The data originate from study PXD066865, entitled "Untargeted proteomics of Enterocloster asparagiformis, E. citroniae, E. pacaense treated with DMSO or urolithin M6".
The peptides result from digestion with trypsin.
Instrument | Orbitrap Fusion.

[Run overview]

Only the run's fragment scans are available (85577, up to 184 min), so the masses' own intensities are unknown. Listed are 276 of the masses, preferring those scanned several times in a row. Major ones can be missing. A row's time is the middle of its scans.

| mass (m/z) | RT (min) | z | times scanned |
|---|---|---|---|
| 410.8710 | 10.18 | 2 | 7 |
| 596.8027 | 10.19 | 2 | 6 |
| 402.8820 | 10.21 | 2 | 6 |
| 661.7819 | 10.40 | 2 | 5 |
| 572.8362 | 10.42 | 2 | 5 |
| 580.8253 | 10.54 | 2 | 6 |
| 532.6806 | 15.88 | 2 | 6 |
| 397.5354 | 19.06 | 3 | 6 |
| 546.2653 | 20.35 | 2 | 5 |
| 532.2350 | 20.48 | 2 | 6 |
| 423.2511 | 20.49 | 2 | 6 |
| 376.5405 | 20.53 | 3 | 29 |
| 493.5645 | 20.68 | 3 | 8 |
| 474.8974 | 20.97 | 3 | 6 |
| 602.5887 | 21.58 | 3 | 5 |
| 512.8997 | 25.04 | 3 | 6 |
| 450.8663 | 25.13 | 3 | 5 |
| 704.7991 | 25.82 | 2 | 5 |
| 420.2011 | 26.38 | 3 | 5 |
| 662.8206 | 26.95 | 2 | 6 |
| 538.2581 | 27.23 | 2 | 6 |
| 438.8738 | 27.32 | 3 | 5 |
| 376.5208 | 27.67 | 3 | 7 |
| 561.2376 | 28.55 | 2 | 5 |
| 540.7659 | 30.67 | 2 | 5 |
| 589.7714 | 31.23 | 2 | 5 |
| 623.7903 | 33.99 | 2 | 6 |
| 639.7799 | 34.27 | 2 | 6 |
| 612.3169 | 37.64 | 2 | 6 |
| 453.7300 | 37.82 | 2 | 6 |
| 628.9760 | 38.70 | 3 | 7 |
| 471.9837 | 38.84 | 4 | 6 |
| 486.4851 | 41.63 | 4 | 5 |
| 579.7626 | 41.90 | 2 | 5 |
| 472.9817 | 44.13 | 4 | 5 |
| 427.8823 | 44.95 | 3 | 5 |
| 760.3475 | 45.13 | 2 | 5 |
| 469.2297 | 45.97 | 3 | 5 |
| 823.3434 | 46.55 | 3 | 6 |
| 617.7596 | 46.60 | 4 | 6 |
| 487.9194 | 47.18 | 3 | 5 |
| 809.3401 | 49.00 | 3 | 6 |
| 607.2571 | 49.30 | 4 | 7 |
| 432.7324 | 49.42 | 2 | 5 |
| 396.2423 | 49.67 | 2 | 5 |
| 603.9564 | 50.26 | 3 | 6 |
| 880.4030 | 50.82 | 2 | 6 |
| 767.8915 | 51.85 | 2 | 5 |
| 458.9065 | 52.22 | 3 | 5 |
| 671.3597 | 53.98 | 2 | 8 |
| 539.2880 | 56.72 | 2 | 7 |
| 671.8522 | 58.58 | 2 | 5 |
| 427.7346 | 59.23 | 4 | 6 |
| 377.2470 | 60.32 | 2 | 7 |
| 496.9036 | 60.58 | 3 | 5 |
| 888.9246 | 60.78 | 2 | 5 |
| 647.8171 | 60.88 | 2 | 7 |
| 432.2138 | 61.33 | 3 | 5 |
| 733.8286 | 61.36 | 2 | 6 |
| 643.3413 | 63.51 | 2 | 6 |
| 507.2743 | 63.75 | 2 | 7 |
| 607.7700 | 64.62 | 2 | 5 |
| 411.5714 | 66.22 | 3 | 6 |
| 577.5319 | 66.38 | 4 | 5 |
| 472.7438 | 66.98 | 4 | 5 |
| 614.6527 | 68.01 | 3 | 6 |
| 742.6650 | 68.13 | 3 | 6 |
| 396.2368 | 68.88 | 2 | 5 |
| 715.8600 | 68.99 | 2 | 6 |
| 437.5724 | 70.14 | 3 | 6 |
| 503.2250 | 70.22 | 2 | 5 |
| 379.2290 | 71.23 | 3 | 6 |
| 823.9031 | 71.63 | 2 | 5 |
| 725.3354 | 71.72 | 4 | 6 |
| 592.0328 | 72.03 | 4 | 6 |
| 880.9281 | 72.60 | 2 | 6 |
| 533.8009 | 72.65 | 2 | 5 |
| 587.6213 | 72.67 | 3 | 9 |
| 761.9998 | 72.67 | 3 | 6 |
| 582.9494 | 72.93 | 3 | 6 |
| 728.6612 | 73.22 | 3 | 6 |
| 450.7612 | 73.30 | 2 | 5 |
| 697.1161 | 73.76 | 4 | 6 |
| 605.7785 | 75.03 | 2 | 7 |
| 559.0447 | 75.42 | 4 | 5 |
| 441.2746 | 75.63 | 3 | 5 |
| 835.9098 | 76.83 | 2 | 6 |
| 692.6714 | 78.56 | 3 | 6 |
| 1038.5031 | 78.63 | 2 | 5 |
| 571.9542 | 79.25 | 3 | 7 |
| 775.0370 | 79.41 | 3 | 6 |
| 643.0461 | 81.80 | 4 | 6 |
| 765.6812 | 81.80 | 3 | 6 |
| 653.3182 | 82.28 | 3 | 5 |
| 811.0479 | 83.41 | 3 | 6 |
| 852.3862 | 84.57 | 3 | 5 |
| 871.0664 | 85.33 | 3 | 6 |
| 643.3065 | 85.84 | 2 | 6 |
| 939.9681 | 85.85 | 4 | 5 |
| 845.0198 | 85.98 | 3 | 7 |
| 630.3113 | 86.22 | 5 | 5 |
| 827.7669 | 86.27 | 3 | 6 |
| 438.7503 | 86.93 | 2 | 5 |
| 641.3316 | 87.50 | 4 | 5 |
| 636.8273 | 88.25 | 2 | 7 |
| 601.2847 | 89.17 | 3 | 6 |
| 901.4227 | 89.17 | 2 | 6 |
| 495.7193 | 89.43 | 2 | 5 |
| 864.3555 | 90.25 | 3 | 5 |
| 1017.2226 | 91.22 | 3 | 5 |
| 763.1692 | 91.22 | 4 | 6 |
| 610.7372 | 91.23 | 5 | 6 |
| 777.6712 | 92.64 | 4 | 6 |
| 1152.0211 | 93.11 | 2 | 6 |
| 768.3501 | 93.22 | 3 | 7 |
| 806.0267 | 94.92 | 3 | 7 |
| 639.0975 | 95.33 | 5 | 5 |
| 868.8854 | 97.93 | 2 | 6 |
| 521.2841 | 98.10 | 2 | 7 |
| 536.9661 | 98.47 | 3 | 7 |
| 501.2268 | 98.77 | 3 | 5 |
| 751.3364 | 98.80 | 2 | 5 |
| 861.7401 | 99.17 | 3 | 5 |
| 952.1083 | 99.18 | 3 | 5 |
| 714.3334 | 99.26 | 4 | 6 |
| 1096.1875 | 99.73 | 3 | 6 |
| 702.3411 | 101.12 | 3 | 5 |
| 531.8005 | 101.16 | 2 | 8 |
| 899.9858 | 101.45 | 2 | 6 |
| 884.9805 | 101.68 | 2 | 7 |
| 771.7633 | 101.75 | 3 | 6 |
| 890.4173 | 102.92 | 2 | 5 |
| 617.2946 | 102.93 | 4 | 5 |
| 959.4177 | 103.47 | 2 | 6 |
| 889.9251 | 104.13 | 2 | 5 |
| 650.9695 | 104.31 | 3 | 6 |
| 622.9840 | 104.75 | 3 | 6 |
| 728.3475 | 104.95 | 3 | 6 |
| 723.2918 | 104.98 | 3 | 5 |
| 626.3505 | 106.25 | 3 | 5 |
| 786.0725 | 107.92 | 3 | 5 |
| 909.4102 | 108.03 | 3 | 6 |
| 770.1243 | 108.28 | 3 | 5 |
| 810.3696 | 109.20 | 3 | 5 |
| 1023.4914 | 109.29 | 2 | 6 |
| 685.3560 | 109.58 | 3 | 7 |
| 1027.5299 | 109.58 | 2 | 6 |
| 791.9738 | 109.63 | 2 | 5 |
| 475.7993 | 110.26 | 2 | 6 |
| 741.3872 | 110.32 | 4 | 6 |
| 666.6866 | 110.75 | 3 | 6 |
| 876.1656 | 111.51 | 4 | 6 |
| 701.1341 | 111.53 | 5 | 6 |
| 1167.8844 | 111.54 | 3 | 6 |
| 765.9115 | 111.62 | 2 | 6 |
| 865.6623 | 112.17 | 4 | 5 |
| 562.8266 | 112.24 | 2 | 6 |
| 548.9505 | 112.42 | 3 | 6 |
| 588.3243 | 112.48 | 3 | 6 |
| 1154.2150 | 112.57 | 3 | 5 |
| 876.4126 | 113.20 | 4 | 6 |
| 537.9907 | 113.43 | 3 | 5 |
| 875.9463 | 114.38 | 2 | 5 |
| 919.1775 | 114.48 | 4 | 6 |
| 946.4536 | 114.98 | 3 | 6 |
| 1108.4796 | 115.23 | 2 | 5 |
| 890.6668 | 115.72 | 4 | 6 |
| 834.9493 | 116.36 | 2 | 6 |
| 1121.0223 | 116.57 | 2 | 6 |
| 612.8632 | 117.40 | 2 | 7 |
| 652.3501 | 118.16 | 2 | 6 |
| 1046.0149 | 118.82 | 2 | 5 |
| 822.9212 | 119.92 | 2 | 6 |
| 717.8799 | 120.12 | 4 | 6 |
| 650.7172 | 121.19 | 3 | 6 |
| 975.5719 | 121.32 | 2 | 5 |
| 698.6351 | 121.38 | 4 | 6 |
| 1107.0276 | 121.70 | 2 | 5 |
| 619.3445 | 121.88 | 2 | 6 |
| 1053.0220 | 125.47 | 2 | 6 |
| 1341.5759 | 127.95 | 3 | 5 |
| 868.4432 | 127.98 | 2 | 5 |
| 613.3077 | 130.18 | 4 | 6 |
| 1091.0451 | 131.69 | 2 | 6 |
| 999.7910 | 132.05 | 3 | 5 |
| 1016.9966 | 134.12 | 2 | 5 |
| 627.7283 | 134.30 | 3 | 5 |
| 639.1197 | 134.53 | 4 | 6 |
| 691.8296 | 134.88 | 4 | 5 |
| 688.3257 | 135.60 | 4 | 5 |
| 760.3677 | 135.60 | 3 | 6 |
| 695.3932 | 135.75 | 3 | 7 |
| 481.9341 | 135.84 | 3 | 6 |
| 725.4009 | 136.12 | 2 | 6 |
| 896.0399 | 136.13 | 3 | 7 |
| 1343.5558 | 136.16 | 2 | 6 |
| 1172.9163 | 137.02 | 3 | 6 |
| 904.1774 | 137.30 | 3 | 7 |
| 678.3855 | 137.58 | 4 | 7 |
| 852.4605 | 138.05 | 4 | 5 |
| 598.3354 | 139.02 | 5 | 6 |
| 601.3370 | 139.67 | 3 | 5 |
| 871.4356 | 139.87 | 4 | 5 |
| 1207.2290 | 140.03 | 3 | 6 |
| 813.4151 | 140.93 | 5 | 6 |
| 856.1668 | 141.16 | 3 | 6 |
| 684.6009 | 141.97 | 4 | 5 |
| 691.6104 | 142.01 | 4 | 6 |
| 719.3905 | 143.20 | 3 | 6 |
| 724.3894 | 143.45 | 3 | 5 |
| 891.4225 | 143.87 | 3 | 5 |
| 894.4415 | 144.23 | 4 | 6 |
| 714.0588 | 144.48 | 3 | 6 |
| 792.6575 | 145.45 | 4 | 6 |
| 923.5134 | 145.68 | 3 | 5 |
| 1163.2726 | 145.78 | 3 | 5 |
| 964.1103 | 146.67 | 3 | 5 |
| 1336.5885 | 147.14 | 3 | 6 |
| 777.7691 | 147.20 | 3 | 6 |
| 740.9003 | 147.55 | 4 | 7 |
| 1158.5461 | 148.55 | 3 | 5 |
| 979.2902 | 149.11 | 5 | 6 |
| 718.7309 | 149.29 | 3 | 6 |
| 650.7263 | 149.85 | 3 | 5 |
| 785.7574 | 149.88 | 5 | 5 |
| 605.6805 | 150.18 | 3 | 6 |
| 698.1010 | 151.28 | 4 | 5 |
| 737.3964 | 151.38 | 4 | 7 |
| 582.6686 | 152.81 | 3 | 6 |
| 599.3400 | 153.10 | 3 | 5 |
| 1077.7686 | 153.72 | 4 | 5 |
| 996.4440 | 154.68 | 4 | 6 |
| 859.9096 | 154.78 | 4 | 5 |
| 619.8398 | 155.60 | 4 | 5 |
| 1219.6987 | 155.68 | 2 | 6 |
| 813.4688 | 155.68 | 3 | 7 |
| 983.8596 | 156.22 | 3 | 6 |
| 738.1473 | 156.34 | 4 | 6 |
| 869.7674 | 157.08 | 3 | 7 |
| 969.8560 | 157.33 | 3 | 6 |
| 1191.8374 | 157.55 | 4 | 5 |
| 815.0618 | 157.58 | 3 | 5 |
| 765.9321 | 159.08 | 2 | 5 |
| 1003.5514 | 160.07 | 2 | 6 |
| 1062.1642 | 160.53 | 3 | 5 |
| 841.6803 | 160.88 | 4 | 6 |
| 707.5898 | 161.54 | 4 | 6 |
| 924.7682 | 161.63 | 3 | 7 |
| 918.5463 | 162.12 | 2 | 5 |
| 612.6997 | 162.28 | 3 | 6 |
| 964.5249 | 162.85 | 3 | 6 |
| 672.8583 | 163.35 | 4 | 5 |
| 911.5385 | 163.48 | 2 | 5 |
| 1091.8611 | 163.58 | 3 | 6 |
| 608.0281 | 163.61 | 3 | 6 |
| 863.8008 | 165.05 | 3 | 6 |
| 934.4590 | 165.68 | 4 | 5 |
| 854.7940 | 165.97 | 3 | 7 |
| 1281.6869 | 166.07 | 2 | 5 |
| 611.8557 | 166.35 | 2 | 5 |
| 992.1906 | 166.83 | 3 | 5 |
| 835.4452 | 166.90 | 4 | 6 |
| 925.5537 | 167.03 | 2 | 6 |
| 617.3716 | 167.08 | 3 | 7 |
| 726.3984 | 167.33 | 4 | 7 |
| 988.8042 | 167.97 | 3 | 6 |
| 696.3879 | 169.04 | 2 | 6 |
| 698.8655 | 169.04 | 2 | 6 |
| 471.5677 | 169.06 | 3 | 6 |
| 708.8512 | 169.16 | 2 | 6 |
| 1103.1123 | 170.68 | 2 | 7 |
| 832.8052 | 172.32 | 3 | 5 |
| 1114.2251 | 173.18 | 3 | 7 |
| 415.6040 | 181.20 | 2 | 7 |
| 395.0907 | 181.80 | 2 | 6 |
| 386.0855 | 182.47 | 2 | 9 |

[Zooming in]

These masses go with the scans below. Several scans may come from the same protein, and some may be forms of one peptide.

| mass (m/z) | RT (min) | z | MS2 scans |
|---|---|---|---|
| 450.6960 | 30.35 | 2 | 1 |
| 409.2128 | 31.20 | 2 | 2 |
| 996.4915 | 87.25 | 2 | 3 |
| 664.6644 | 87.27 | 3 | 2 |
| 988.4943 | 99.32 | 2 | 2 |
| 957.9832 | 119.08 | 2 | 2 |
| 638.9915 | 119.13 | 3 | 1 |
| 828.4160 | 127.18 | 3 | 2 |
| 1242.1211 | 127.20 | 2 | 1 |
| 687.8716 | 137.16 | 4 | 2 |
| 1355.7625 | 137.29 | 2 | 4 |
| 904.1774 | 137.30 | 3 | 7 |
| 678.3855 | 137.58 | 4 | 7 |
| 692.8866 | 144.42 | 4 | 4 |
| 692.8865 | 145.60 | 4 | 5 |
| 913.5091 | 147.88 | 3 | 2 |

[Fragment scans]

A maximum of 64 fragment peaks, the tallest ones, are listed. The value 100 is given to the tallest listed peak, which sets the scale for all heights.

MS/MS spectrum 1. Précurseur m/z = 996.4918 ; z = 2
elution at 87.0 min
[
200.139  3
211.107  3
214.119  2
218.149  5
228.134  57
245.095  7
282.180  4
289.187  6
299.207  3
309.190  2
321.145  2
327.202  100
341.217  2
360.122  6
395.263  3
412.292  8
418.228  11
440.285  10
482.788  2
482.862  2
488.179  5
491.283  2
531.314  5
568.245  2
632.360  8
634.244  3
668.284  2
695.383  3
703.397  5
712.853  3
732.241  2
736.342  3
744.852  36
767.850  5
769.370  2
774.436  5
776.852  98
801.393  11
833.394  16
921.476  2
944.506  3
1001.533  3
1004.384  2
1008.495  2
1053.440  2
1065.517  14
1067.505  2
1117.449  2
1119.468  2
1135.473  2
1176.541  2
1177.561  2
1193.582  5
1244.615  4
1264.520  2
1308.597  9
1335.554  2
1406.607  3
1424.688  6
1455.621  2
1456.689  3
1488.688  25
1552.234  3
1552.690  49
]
Sequences that fit:
1) LNVLPM(+15.99)DQGSM(+15.99)AATIEAAK | firm, 99%
Source protein: Uroporphyrinogen decarboxylase (ABID13_002836, A0A3E2VSA2, Enterocloster citroniae)
Marked peaks: 200.14 a2; 211.11 b2-NH3; 214.12 internal-NV; 218.15 y2; 228.13 b2; 245.10 internal-PM(+15.99); 289.19 y3; 299.21 a3; 309.19 b3-H2O; 327.20 b3; 360.12 internal-PM(+15.99)D; 412.29 a4; 418.23 y4; 440.29 b4; 488.18 internal-PM(+15.99)DQ; 531.31 y5; 632.36 y6; 703.40 y7; 744.85 y15-CH4SO++; 767.85 y15-H2O++; 774.44 y8; 776.85 y15++; 801.39 y16-CH4SO++; 833.39 y16++; 921.48 y9; 944.51 y10-CH4SO; 1008.50 y10; 1065.52 y11; 1193.58 y12; 1244.62 y13-CH4SO; 1308.60 y13; 1488.69 y15-CH4SO; 1552.69 y15

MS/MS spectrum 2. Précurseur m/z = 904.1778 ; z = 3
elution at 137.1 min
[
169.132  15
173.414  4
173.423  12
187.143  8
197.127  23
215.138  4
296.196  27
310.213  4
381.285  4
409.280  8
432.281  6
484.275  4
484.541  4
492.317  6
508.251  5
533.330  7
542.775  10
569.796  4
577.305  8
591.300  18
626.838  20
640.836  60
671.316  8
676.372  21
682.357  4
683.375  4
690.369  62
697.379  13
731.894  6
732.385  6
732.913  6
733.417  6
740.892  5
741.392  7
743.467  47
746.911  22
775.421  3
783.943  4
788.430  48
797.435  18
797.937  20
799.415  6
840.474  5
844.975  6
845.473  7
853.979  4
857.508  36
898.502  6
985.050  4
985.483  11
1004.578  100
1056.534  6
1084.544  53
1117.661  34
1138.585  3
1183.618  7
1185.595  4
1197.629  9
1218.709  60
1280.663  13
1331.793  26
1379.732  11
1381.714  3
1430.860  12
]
Sequences that fit:
1) GVVDHYKGEVPVVITIFNPLTTAIK | firm, 99%
Source protein: Uroporphyrinogen decarboxylase (ABID13_002836, A0A3E2VSA2, Enterocloster citroniae)
Marked peaks: 169.13 internal-VP-CO; 187.14 internal-IT-CO; 197.13 internal-VP; 215.14 internal-IT; 296.20 internal-VPV; 409.28 internal-PVVI; 432.28 y4; 484.28 internal-PLTTA; 508.25 b5; 533.33 y5; 542.78 b10++; 591.30 b11++; 640.84 b12++; 671.32 b6; 690.37 b13++; 743.47 y7; 746.91 b14++; 788.43 b15-H2O++; 797.44 b15++; 797.94 b15++ isotope; 799.42 b7; 844.98 b16-H2O++; 845.47 b16-H2O++ isotope; 853.98 b16++; 857.51 y8; 898.50 precursor-NH3+++; 985.48 b9; 1004.58 y9; 1084.54 b10; 1117.66 y10; 1218.71 y11; 1280.66 b12; 1331.79 y12; 1379.73 b13; 1430.86 y13

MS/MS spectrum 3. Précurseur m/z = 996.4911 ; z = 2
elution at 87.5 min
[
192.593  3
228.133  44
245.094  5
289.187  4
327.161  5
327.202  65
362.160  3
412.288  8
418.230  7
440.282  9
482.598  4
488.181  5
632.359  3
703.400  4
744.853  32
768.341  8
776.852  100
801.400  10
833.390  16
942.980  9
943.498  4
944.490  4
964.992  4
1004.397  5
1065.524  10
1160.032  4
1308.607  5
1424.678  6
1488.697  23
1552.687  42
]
The same precursor as scan 1 and at about the same time. Recurring here: that scan's y4, y6, y7, y11, y13, y15, y15++ and y16++.
Sequences that fit:
1) LNVLPM(+15.99)DQGSM(+15.99)AATIEAAK | firm, 99%
Source protein: Uroporphyrinogen decarboxylase (ABID13_002836, A0A3E2VSA2, Enterocloster citroniae)
Marked peaks: 228.13 b2; 245.09 internal-PM(+15.99); 289.19 y3; 327.20 b3; 412.29 a4; 418.23 y4; 440.28 b4; 488.18 internal-PM(+15.99)DQ; 632.36 y6; 703.40 y7; 744.85 y15-CH4SO++; 768.34 y15-NH3++; 776.85 y15++; 833.39 y16++; 1065.52 y11; 1308.61 y13; 1488.70 y15-CH4SO; 1552.69 y15

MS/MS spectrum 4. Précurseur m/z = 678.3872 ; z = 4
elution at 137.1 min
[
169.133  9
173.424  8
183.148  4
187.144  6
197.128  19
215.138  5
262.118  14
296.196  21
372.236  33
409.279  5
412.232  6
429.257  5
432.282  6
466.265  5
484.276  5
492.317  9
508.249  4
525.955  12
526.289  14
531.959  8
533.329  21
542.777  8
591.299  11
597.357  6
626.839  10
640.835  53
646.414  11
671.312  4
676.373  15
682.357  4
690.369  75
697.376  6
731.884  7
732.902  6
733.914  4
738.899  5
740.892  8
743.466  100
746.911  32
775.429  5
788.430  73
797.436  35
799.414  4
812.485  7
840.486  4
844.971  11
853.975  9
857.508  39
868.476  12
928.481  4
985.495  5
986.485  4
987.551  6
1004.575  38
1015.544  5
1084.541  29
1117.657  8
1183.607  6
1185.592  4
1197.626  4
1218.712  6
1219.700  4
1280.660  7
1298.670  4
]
The same neutral mass as scan 2, in a different charge state and at about the same time. Shared peaks include that scan's b16++, y4, y5, y7, y8, y9, y10 and y11.
Sequences that fit:
1) GVVDHYKGEVPVVITIFNPLTTAIK | firm, 99%
Source protein: Uroporphyrinogen decarboxylase (ABID13_002836, A0A3E2VSA2, Enterocloster citroniae)
Marked peaks: 169.13 internal-VP-CO; 187.14 internal-IT-CO; 197.13 internal-VP; 215.14 internal-IT; 262.12 internal-FN; 296.20 internal-VPV; 372.24 y7++; 409.28 internal-PVVI; 429.26 y8++; 432.28 y4; 484.28 internal-PLTTA; 508.25 b5; 531.96 b15+++; 533.33 y5; 542.78 b10++; 591.30 b11++; 597.36 internal-PLTTAI; 640.84 b12++; 646.41 y6; 671.31 b6; 690.37 b13++; 743.47 y7; 746.91 b14++; 788.43 b15-H2O++; 797.44 b15++; 799.41 b7; 840.49 y8-NH3; 844.97 b16-H2O++; 853.98 b16++; 857.51 y8; 987.55 y9-NH3; 1004.58 y9; 1084.54 b10; 1117.66 y10; 1218.71 y11; 1280.66 b12

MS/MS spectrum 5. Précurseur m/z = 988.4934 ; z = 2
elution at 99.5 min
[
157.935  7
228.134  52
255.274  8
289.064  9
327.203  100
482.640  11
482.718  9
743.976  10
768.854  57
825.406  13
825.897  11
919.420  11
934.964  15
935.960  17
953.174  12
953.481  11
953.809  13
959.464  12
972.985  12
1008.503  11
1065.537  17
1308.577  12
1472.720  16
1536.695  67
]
Against scan 3, the neutral mass is about 16.00 Da lighter. Shared peaks include scan 3's b2 and b3. Moved by the same mass, divided by the ion's charge: that scan's y15 to 1536.70, y15++ to 768.85.
Sequences that fit:
1) LNVLPMDQGSM(+15.99)AATIEAAK | good, 90%
Source protein: Uroporphyrinogen decarboxylase (ABID13_002836, A0A3E2VSA2, Enterocloster citroniae)
Marked peaks: 228.13 b2; 327.20 b3; 768.85 y15++; 1008.50 y10; 1536.70 y15

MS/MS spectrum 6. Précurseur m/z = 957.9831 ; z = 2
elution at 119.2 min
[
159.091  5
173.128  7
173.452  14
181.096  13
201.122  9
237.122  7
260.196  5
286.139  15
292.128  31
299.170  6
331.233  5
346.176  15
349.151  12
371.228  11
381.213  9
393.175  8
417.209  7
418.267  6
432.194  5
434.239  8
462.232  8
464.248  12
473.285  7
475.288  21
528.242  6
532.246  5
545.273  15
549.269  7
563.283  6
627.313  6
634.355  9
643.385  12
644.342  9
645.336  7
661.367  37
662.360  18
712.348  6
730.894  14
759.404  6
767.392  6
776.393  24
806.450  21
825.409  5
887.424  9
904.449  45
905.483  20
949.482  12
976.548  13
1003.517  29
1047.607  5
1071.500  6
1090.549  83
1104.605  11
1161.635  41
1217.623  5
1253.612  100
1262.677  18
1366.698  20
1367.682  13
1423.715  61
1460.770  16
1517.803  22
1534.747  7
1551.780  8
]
Sequences that fit:
1) VTYQGLYSVQDWGSAIK | firm, 99%
Source protein: Uroporphyrinogen decarboxylase (ABID13_002836, A0A3E2VSA2, Enterocloster citroniae)
Marked peaks: 159.09 imm W; 173.13 a2; 201.12 b2; 260.20 y2; 292.13 internal-YQ; 299.17 internal-QGL; 331.23 y3; 346.18 b3-H2O; 349.15 internal-YQG; 393.18 internal-TYQ; 418.27 y4; 462.23 internal-YQGL; 475.29 y5; 532.25 b5-NH3; 549.27 b5; 627.31 y11++; 634.36 a6; 644.34 b6-H2O; 661.37 y6; 662.36 b6; 767.39 y14-H2O++; 776.39 y7; 825.41 b7; 887.42 y8-NH3; 904.45 y8; 949.48 precursor-NH3++; 1003.52 y9; 1090.55 y10; 1253.61 y11; 1366.70 y12; 1423.72 y13; 1534.75 y14-NH3; 1551.78 y14

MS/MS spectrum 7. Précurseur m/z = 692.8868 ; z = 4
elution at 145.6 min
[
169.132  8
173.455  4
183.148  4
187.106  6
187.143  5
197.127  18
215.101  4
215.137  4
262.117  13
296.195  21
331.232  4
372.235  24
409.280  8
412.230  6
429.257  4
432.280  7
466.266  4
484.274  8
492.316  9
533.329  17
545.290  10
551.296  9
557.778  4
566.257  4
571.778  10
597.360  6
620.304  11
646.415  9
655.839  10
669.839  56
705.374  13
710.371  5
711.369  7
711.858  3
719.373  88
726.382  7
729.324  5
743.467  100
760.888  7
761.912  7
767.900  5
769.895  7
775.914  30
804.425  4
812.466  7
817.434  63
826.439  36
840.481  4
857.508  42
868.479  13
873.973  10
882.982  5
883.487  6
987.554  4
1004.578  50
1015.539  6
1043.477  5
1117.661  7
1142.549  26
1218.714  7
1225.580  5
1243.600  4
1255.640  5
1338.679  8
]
Sequences that fit: no reliable match

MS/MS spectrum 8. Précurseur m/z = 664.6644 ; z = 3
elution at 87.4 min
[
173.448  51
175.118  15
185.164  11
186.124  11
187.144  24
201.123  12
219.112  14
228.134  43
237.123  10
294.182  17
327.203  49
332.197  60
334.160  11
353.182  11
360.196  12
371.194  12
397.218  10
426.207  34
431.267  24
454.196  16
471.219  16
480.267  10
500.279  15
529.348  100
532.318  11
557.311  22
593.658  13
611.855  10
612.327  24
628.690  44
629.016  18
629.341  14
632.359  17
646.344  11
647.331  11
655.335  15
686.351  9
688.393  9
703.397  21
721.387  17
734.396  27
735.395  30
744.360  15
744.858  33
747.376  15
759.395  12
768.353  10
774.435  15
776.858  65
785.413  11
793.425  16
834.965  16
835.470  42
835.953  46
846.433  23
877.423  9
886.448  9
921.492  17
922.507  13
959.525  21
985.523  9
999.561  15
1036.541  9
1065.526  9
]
The same neutral mass as scan 1, in a different charge state and at about the same time. Recurring here: scan 1's b2, b3, y6, y7, y8, y11 and y15++.
Sequences that fit:
1) LNVLPM(+15.99)DQGSM(+15.99)AATIEAAK | good, 90%
Source protein: Uroporphyrinogen decarboxylase (ABID13_002836, A0A3E2VSA2, Enterocloster citroniae)
Marked peaks: 201.12 y2-NH3; 228.13 b2; 327.20 b3; 632.36 y6; 703.40 y7; 744.86 y15-CH4SO++; 774.44 y8; 776.86 y15++; 1065.53 y11

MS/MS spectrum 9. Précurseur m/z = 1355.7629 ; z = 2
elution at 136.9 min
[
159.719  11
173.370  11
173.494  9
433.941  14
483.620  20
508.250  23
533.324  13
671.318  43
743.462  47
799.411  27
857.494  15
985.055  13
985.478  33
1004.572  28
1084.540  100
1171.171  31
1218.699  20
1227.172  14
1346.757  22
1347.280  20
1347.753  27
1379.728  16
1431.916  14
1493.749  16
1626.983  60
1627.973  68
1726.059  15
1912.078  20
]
Same neutral mass as scan 2, at another charge and at about the same time. Recurring here: scan 2's b9, b10, b13, y5, y7, y8, y9 and y11.
Sequences that fit:
1) GVVDHYKGEVPVVITIFNPLTTAIK | good, 90%
Source protein: Uroporphyrinogen decarboxylase (ABID13_002836, A0A3E2VSA2, Enterocloster citroniae)
Marked peaks: 508.25 b5; 533.32 y5; 671.32 b6; 743.46 y7; 799.41 b7; 857.49 y8; 985.48 b9; 1004.57 y9; 1084.54 b10; 1218.70 y11; 1346.76 precursor-H2O++; 1379.73 b13; 1626.98 y15; 1627.97 y15 isotope; 1726.06 y16; 1912.08 y18

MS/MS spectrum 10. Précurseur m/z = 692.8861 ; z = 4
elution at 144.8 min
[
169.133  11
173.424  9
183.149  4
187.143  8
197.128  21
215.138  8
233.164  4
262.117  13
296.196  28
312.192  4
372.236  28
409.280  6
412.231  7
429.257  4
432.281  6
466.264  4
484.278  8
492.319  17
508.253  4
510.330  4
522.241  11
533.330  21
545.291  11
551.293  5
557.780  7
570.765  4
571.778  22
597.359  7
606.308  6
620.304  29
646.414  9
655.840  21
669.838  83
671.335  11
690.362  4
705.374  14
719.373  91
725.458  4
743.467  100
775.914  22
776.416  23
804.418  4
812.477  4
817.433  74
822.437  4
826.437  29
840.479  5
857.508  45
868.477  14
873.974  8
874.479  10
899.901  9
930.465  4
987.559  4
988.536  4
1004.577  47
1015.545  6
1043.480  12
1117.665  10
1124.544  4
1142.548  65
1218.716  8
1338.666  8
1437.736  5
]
Relative to scan 4, the neutral mass is about 58.00 Da heavier. Shared peaks include scan 4's y6, y7, y7++, y8, y8++, y9, y10 and y11. Shifted by that mass, divided by the ion's charge: that scan's b10 to 1142.55, b10++ to 571.78, b11++ to 620.30, b12 to 1338.67, b12++ to 669.84.
Sequences that fit:
1) GVVDHYK(+58.01)GEVPVVITIFNPLTTAIK | fair, 70%
2) none of these | speculative, 30%
Source protein: Uroporphyrinogen decarboxylase (ABID13_002836, A0A3E2VSA2, Enterocloster citroniae), if the peptide is right
Marked peaks: 169.13 internal-VP-CO; 187.14 internal-IT-CO; 197.13 internal-VP; 215.14 internal-IT; 262.12 internal-FN; 296.20 internal-VPV; 312.19 internal-PLT; 372.24 y7++; 409.28 internal-PVVI; 429.26 y8++; 432.28 y4; 484.28 internal-PLTTA; 508.25 b5; 510.33 internal-PVVIT; 522.24 b9++; 533.33 y5; 551.29 b15+++; 571.78 b10++; 597.36 internal-PLTTAI; 620.30 b11++; 646.41 y6; 669.84 b12++; 719.37 b13++; 725.46 y7-H2O; 743.47 y7; 775.91 b14++; 776.42 b14++ isotope; 817.43 b15-H2O++; 826.44 b15++; 840.48 y8-NH3; 857.51 y8; 873.97 b16-H2O++; 874.48 b16-H2O++ isotope; 987.56 y9-NH3; 1004.58 y9; 1043.48 b9; 1117.67 y10; 1124.54 b10-H2O; 1142.55 b10; 1218.72 y11; 1338.67 b12; 1437.74 b13

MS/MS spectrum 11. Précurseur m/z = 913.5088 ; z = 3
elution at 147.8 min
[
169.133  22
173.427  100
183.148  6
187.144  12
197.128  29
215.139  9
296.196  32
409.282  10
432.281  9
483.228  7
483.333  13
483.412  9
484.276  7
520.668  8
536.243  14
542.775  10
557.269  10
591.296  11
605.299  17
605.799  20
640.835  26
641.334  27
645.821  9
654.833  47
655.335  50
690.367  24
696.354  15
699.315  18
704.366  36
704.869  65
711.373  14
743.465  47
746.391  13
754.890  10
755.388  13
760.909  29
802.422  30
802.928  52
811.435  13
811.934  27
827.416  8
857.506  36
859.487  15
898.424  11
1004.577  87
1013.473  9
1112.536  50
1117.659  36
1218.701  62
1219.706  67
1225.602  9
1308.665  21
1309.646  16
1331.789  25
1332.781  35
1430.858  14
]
Sequences that fit:
1) (+27.99)-GVVDHYKGEVPVVITIFNPLTTAIK | tentative, 45%
2) none of these | tentative, 55%
Source protein: Uroporphyrinogen decarboxylase (ABID13_002836, A0A3E2VSA2, Enterocloster citroniae), if the peptide is right
Marked peaks: 169.13 internal-VP-CO; 187.14 internal-IT-CO; 197.13 internal-VP; 215.14 internal-IT; 296.20 internal-VPV; 409.28 internal-PVVI; 432.28 y4; 484.28 internal-PLTTA; 536.24 b5; 605.30 b11++; 605.80 b11++ isotope; 645.82 b12-H2O++; 654.83 b12++; 655.34 b12++ isotope; 699.32 b6; 704.37 b13++; 743.47 y7; 760.91 b14++; 802.42 b15-H2O++; 802.93 b15-NH3++; 811.44 b15++; 857.51 y8; 1004.58 y9; 1013.47 b9; 1112.54 b10; 1117.66 y10; 1218.70 y11; 1219.71 y11 isotope; 1308.67 b12; 1331.79 y12; 1332.78 y12 isotope; 1430.86 y13

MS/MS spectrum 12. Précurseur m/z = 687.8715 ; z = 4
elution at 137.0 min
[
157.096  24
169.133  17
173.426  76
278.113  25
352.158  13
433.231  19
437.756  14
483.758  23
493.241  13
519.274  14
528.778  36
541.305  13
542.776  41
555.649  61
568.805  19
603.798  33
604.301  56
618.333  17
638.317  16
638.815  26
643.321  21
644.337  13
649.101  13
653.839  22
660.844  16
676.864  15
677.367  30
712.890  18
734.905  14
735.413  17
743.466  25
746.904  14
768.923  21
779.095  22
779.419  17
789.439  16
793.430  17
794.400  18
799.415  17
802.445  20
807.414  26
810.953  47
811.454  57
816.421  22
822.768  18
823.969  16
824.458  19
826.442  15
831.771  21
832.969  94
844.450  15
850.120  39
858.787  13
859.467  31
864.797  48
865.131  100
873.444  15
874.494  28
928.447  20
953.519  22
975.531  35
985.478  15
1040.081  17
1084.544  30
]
Sequences that fit: not identified

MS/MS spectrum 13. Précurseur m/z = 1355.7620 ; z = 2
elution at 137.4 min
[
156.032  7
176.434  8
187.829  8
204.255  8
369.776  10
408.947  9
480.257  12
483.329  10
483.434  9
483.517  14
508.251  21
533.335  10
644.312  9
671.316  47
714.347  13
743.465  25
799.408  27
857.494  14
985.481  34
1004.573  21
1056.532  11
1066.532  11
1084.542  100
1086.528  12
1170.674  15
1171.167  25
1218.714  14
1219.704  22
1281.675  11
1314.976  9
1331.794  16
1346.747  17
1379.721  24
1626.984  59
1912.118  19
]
The same precursor as scan 9 and at about the same time. Recurring here: that scan's b10, b13, y5, y7, y9, y11, y15 and y18.
Sequences that fit:
1) GVVDHYKGEVPVVITIFNPLTTAIK | firm, 99%
Source protein: Uroporphyrinogen decarboxylase (ABID13_002836, A0A3E2VSA2, Enterocloster citroniae)
Marked peaks: 480.26 a5; 508.25 b5; 533.34 y5; 671.32 b6; 743.47 y7; 799.41 b7; 985.48 b9; 1004.57 y9; 1066.53 b10-H2O; 1084.54 b10; 1170.67 y21++; 1171.17 y21++ isotope; 1218.71 y11; 1331.79 y12; 1346.75 precursor-H2O++; 1379.72 b13; 1626.98 y15; 1912.12 y18

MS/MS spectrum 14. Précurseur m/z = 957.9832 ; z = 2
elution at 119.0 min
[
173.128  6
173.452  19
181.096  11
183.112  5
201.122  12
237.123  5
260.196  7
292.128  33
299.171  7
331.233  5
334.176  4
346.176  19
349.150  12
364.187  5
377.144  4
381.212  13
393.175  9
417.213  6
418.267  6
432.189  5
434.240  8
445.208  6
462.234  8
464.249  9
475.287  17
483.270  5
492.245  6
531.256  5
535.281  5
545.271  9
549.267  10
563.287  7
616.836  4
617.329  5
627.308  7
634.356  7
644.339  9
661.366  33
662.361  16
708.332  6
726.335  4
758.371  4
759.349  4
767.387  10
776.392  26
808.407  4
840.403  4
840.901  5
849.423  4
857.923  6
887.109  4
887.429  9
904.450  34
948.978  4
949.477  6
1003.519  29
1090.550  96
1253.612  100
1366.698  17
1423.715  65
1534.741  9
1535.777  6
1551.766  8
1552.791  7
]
Same precursor as scan 6 and at about the same time. Shared peaks include scan 6's y8, y9, y10, y11, y11++, y12, y13 and y14.
Sequences that fit:
1) VTYQGLYSVQDWGSAIK | firm, 99%
Source protein: Uroporphyrinogen decarboxylase (ABID13_002836, A0A3E2VSA2, Enterocloster citroniae)
Marked peaks: 173.13 a2; 183.11 b2-H2O; 201.12 b2; 260.20 y2; 292.13 internal-YQ; 299.17 internal-QGL; 331.23 y3; 334.18 internal-GLY; 346.18 b3-H2O; 349.15 internal-YQG; 364.19 b3; 393.18 internal-TYQ; 418.27 y4; 462.23 internal-YQGL; 464.25 a4; 475.29 y5; 492.25 b4; 531.26 b5-H2O; 549.27 b5; 627.31 y11++; 644.34 b6-H2O; 661.37 y6; 767.39 y14-H2O++; 776.39 y7; 857.92 y15++; 887.43 y8-NH3; 904.45 y8; 948.98 precursor-H2O++; 949.48 precursor-NH3++; 1003.52 y9; 1090.55 y10; 1253.61 y11; 1366.70 y12; 1423.72 y13; 1534.74 y14-NH3; 1551.77 y14

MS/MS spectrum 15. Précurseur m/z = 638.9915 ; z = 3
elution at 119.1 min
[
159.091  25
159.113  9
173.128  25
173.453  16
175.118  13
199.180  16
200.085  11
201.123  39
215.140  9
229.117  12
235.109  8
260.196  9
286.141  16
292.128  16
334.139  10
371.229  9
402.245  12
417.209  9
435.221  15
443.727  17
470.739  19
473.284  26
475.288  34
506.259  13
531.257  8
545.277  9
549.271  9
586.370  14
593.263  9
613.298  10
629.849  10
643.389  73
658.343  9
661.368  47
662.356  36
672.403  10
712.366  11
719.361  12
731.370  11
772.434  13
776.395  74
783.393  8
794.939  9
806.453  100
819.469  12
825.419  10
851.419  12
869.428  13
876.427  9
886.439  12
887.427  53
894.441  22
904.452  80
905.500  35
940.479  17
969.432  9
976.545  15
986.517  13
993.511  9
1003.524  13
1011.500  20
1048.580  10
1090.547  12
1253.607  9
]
The same neutral mass as scan 14, in a different charge state and at about the same time. The peaks in common include scan 14's y2, y5, y6, y7, y8, y9, y10 and y11.
Sequences that fit:
1) VTYQGLYSVQDWGSAIK | firm, 99%
Source protein: Uroporphyrinogen decarboxylase (ABID13_002836, A0A3E2VSA2, Enterocloster citroniae)
Marked peaks: 159.09 imm W; 173.13 a2; 201.12 b2; 260.20 y2; 292.13 internal-YQ; 443.73 y8-H2O++; 475.29 y5; 531.26 b5-H2O; 549.27 b5; 661.37 y6; 662.36 b6; 712.37 y13++; 776.40 y7; 825.42 b7; 886.44 y8-H2O; 887.43 y8-NH3; 894.44 b8-H2O; 904.45 y8; 993.51 b9-H2O; 1003.52 y9; 1011.50 b9; 1090.55 y10; 1253.61 y11

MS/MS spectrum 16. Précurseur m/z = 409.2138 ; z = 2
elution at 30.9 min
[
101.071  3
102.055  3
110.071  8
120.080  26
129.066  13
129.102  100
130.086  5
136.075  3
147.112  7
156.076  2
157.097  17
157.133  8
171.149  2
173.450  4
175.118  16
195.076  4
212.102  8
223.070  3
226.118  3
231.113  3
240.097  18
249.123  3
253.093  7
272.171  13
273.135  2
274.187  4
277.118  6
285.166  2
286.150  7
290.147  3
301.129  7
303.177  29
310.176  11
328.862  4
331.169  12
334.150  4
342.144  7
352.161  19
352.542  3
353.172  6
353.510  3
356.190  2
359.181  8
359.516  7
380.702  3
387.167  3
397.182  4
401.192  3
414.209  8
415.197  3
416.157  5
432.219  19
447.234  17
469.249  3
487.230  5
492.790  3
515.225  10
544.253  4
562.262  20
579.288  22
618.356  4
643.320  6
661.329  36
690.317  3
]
Sequences that fit:
1) GVVDHYK | good, 95%
Source protein: Uroporphyrinogen decarboxylase (ABID13_002836, A0A3E2VSA2, Enterocloster citroniae)
Marked peaks: 110.07 imm H; 129.10 a2; 130.09 y1-NH3; 136.08 imm Y; 147.11 y1; 157.10 b2; 253.09 internal-DH; 273.14 internal-HY-CO; 301.13 internal-HY; 310.18 y2; 331.17 y5++; 352.16 internal-VDH; 380.70 y6++; 416.16 internal-DHY; 447.23 y3; 515.23 internal-VDHY; 544.25 y4-H2O; 562.26 y4; 643.32 y5-H2O; 661.33 y5

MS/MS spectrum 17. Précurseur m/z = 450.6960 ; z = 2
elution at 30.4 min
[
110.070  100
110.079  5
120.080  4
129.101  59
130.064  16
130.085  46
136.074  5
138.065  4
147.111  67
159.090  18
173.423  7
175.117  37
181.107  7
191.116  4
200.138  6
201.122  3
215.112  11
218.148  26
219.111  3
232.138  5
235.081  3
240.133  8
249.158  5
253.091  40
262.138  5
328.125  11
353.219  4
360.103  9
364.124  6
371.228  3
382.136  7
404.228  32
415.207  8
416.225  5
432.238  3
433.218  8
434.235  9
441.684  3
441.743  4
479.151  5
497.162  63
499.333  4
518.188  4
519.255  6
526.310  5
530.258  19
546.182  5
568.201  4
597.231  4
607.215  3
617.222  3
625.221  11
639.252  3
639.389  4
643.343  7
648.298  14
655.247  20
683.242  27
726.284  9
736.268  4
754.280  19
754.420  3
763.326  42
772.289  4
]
Sequences that fit:
1) HDEDWAK | firm, 99%
Source protein: Uroporphyrinogen decarboxylase (ABID13_002836, A0A3E2VSA2, Enterocloster citroniae)
Marked peaks: 110.07 imm H; 129.10 y1-H2O; 130.09 y1-NH3; 147.11 y1; 159.09 imm W; 200.14 y2-H2O; 201.12 y2-NH3; 218.15 y2; 235.08 b2-H2O; 253.09 b2; 360.10 internal-DED; 364.12 b3-H2O; 382.14 b3; 404.23 y3; 441.68 precursor-H2O++; 479.15 b4-H2O; 497.16 b4; 519.26 y4; 546.18 internal-DEDW; 648.30 y5; 655.25 a5; 683.24 b5; 726.28 a6; 736.27 b6-H2O; 754.28 b6; 763.33 y6

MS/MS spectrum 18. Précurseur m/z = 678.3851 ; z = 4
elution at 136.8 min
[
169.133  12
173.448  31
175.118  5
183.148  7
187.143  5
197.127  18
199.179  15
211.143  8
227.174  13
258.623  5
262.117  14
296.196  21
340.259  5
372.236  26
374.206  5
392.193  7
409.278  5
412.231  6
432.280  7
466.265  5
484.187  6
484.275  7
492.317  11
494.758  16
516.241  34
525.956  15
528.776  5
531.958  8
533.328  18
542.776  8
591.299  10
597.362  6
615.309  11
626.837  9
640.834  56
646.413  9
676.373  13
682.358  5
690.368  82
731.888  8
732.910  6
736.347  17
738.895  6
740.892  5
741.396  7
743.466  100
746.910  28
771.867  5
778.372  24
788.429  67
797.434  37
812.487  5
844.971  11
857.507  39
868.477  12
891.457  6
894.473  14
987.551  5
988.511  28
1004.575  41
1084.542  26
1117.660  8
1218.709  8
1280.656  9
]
Same neutral mass as scan 9, in a different charge state and at about the same time. The peaks in common include that scan's b10, y5, y7, y8, y9 and y11.
Sequences that fit:
1) GVVDHYKGEVPVVITIFNPLTTAIK | firm, 99%
Source protein: Uroporphyrinogen decarboxylase (ABID13_002836, A0A3E2VSA2, Enterocloster citroniae)
Marked peaks: 169.13 internal-VP-CO; 183.15 internal-PL-CO; 197.13 internal-VP; 211.14 internal-PL; 262.12 internal-FN; 296.20 internal-VPV; 372.24 y7++; 409.28 internal-PVVI; 432.28 y4; 484.28 internal-PLTTA; 531.96 b15+++; 533.33 y5; 542.78 b10++; 591.30 b11++; 597.36 internal-PLTTAI; 640.83 b12++; 646.41 y6; 690.37 b13++; 743.47 y7; 746.91 b14++; 788.43 b15-H2O++; 797.43 b15++; 844.97 b16-H2O++; 857.51 y8; 987.55 y9-NH3; 1004.58 y9; 1084.54 b10; 1117.66 y10; 1218.71 y11; 1280.66 b12

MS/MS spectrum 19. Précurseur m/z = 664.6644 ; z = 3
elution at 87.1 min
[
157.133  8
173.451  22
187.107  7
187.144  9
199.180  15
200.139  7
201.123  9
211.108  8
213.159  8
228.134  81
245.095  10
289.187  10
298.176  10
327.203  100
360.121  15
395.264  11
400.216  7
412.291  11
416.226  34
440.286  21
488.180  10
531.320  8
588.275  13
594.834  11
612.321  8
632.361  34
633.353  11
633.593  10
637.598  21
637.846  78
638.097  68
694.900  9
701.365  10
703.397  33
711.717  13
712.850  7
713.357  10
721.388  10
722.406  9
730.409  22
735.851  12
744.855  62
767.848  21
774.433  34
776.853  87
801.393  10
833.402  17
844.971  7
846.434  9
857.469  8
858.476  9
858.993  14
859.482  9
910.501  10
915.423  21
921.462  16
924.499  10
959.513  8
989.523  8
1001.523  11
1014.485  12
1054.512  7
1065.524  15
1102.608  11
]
Same precursor as scan 8 and at about the same time. The peaks in common include that scan's b2, b3, y6, y7, y8, y11 and y15++.
Sequences that fit:
1) LNVLPM(+15.99)DQGSM(+15.99)AATIEAAK | firm, 99%
Source protein: Uroporphyrinogen decarboxylase (ABID13_002836, A0A3E2VSA2, Enterocloster citroniae)
Marked peaks: 200.14 a2; 201.12 y2-NH3; 211.11 b2-NH3; 213.16 internal-VL; 228.13 b2; 245.10 internal-PM(+15.99); 289.19 y3; 327.20 b3; 360.12 internal-PM(+15.99)D; 400.22 y4-H2O; 412.29 a4; 440.29 b4; 488.18 internal-PM(+15.99)DQ; 632.36 y6; 703.40 y7; 744.86 y15-CH4SO++; 767.85 y15-H2O++; 774.43 y8; 776.85 y15++; 801.39 y16-CH4SO++; 833.40 y16++; 857.47 y9-CH4SO; 858.48 y9-CH4SO isotope; 859.48 y9-CH4SO 2nd isotope; 921.46 y9; 1001.52 y11-CH4SO; 1065.52 y11

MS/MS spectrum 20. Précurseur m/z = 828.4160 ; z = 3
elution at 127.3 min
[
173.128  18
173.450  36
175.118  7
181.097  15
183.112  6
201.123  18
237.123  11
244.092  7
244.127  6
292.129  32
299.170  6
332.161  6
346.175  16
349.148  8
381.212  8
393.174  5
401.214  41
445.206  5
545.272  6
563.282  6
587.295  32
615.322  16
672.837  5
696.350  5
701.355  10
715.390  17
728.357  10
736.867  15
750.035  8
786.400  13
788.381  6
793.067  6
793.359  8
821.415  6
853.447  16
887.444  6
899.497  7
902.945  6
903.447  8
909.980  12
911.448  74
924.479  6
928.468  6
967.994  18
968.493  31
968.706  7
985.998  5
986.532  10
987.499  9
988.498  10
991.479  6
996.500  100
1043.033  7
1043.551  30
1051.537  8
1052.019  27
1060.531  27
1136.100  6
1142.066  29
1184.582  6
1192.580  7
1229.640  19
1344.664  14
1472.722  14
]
Compared with scan 15, this peptide measures about 568.27 Da heavier. Shared peaks include scan 15's b2. Moved by the same mass, divided by the ion's charge: that scan's y5 to 1043.55 (y9 here), y6 to 1229.64 (y10 here), y7 to 1344.66 (y11 here), y8 to 1472.72 (y12 here), y13++ to 996.50 (y17++ here).
Sequences that fit:
1) VTYQGLYSVQDWGSAIKWPER | firm, 99%
Source protein: Uroporphyrinogen decarboxylase (ABID13_002836, A0A3E2VSA2, Enterocloster citroniae)
Marked peaks: 173.13 a2; 175.12 y1; 183.11 b2-H2O; 201.12 b2; 244.09 internal-QD; 292.13 internal-YQ; 299.17 internal-QGL; 346.18 b3-H2O; 349.15 internal-YQG; 393.17 internal-TYQ; 401.21 y3; 587.30 y4; 615.32 y10++; 672.84 y11++; 715.39 y5; 728.36 y12-NH3++; 736.87 y12++; 786.40 y13++; 899.50 y7; 902.95 y15-NH3++; 903.45 y15-NH3++ isotope; 911.45 y15++; 967.99 y16++; 968.49 y16++ isotope; 986.53 y8; 987.50 y17-H2O++; 996.50 y17++; 1043.55 y9; 1051.54 y18-H2O++; 1052.02 y18-NH3++; 1060.53 y18++; 1142.07 y19++; 1192.58 y20++; 1229.64 y10; 1344.66 y11; 1472.72 y12

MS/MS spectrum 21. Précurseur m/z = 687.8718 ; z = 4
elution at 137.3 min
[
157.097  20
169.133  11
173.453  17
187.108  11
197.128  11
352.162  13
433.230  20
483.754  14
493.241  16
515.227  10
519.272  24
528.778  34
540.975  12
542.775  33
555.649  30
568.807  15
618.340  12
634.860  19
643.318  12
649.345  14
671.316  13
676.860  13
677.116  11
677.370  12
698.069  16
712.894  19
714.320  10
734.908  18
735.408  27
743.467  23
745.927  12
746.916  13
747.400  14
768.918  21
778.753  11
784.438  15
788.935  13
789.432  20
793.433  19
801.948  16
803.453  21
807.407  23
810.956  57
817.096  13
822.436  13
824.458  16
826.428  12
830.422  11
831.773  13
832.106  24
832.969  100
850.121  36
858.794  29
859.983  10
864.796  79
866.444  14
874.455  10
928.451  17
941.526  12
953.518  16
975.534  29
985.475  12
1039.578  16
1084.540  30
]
Sequences that fit: unidentified

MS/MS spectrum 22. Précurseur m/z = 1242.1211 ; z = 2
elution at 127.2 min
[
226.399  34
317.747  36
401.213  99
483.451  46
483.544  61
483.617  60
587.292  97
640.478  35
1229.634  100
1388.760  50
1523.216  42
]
The same neutral mass as scan 20, at another charge and at about the same time. Shared peaks include scan 20's y3, y4 and y10.
Sequences that fit:
1) VTYQGLYSVQDWGSAIKWPER | tentative, 60%
2) none of these | tentative, 40%
Source protein: Uroporphyrinogen decarboxylase (ABID13_002836, A0A3E2VSA2, Enterocloster citroniae), if the peptide is right
Marked peaks: 401.21 y3; 587.29 y4; 1229.63 y10

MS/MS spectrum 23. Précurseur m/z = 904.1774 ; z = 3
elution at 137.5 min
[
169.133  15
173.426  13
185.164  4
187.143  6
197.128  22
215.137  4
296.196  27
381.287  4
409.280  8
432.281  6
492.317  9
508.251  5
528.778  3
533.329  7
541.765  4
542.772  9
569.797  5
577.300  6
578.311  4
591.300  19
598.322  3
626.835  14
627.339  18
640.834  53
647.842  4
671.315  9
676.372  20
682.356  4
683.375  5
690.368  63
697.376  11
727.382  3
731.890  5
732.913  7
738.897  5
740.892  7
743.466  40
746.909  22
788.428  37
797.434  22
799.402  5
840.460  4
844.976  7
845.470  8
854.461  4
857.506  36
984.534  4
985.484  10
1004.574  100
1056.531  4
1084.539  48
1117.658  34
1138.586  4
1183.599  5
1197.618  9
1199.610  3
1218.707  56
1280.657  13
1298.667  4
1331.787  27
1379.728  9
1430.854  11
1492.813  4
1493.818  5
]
The same neutral mass as scan 9, at another charge. Shared peaks include scan 9's b7, b10, b13, y5, y7, y8, y9 and y11.
Sequences that fit:
1) GVVDHYKGEVPVVITIFNPLTTAIK | firm, 99%
Source protein: Uroporphyrinogen decarboxylase (ABID13_002836, A0A3E2VSA2, Enterocloster citroniae)
Marked peaks: 169.13 internal-VP-CO; 187.14 internal-IT-CO; 197.13 internal-VP; 215.14 internal-IT; 296.20 internal-VPV; 409.28 internal-PVVI; 432.28 y4; 508.25 b5; 533.33 y5; 542.77 b10++; 591.30 b11++; 640.83 b12++; 671.32 b6; 690.37 b13++; 743.47 y7; 746.91 b14++; 788.43 b15-H2O++; 797.43 b15++; 799.40 b7; 844.98 b16-H2O++; 845.47 b16-NH3++; 857.51 y8; 984.53 b18++; 1004.57 y9; 1084.54 b10; 1117.66 y10; 1218.71 y11; 1280.66 b12; 1331.79 y12; 1379.73 b13; 1430.85 y13; 1492.81 b14; 1493.82 b14 isotope

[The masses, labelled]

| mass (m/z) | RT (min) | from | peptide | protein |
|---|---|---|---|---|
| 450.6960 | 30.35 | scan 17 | HDEDWAK | Uroporphyrinogen decarboxylase (A0A3E2VSA2) |
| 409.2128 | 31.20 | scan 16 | GVVDHYK | Uroporphyrinogen decarboxylase (A0A3E2VSA2) |
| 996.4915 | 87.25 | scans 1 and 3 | LNVLPM(+15.99)DQGSM(+15.99)AATIEAAK | Uroporphyrinogen decarboxylase (A0A3E2VSA2) |
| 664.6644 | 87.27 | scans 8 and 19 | LNVLPM(+15.99)DQGSM(+15.99)AATIEAAK | Uroporphyrinogen decarboxylase (A0A3E2VSA2) |
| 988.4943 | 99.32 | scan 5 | LNVLPMDQGSM(+15.99)AATIEAAK | Uroporphyrinogen decarboxylase (A0A3E2VSA2) |
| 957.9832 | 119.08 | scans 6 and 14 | VTYQGLYSVQDWGSAIK | Uroporphyrinogen decarboxylase (A0A3E2VSA2) |
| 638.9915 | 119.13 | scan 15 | VTYQGLYSVQDWGSAIK | Uroporphyrinogen decarboxylase (A0A3E2VSA2) |
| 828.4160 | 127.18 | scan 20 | VTYQGLYSVQDWGSAIKWPER | Uroporphyrinogen decarboxylase (A0A3E2VSA2) |
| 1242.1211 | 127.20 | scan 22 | VTYQGLYSVQDWGSAIKWPER (uncertain) | Uroporphyrinogen decarboxylase (A0A3E2VSA2), if the peptide is right |
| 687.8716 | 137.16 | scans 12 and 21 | unknown | - |
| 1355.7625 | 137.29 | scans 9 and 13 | GVVDHYKGEVPVVITIFNPLTTAIK | Uroporphyrinogen decarboxylase (A0A3E2VSA2) |
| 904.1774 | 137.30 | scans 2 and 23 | GVVDHYKGEVPVVITIFNPLTTAIK | Uroporphyrinogen decarboxylase (A0A3E2VSA2) |
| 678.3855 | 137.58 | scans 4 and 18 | GVVDHYKGEVPVVITIFNPLTTAIK | Uroporphyrinogen decarboxylase (A0A3E2VSA2) |
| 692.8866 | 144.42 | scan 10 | GVVDHYK(+58.01)GEVPVVITIFNPLTTAIK (uncertain) | Uroporphyrinogen decarboxylase (A0A3E2VSA2), if the peptide is right |
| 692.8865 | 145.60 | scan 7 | unknown | - |
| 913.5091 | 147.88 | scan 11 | (+27.99)-GVVDHYKGEVPVVITIFNPLTTAIK (only a guess) | Uroporphyrinogen decarboxylase (A0A3E2VSA2), if the peptide is right |

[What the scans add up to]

- Scans 1, 2, 3, 4, 5, 6, 8, 9, 13, 14, 15, 16, 17, 18, 19, 20 and 23: 6 peptides of Uroporphyrinogen decarboxylase (ABID13_002836, A0A3E2VSA2, Enterocloster citroniae). These scans cover residues 55-75 and 96-146 of its 332 residues. Scans 10, 11 and 22 may belong here too.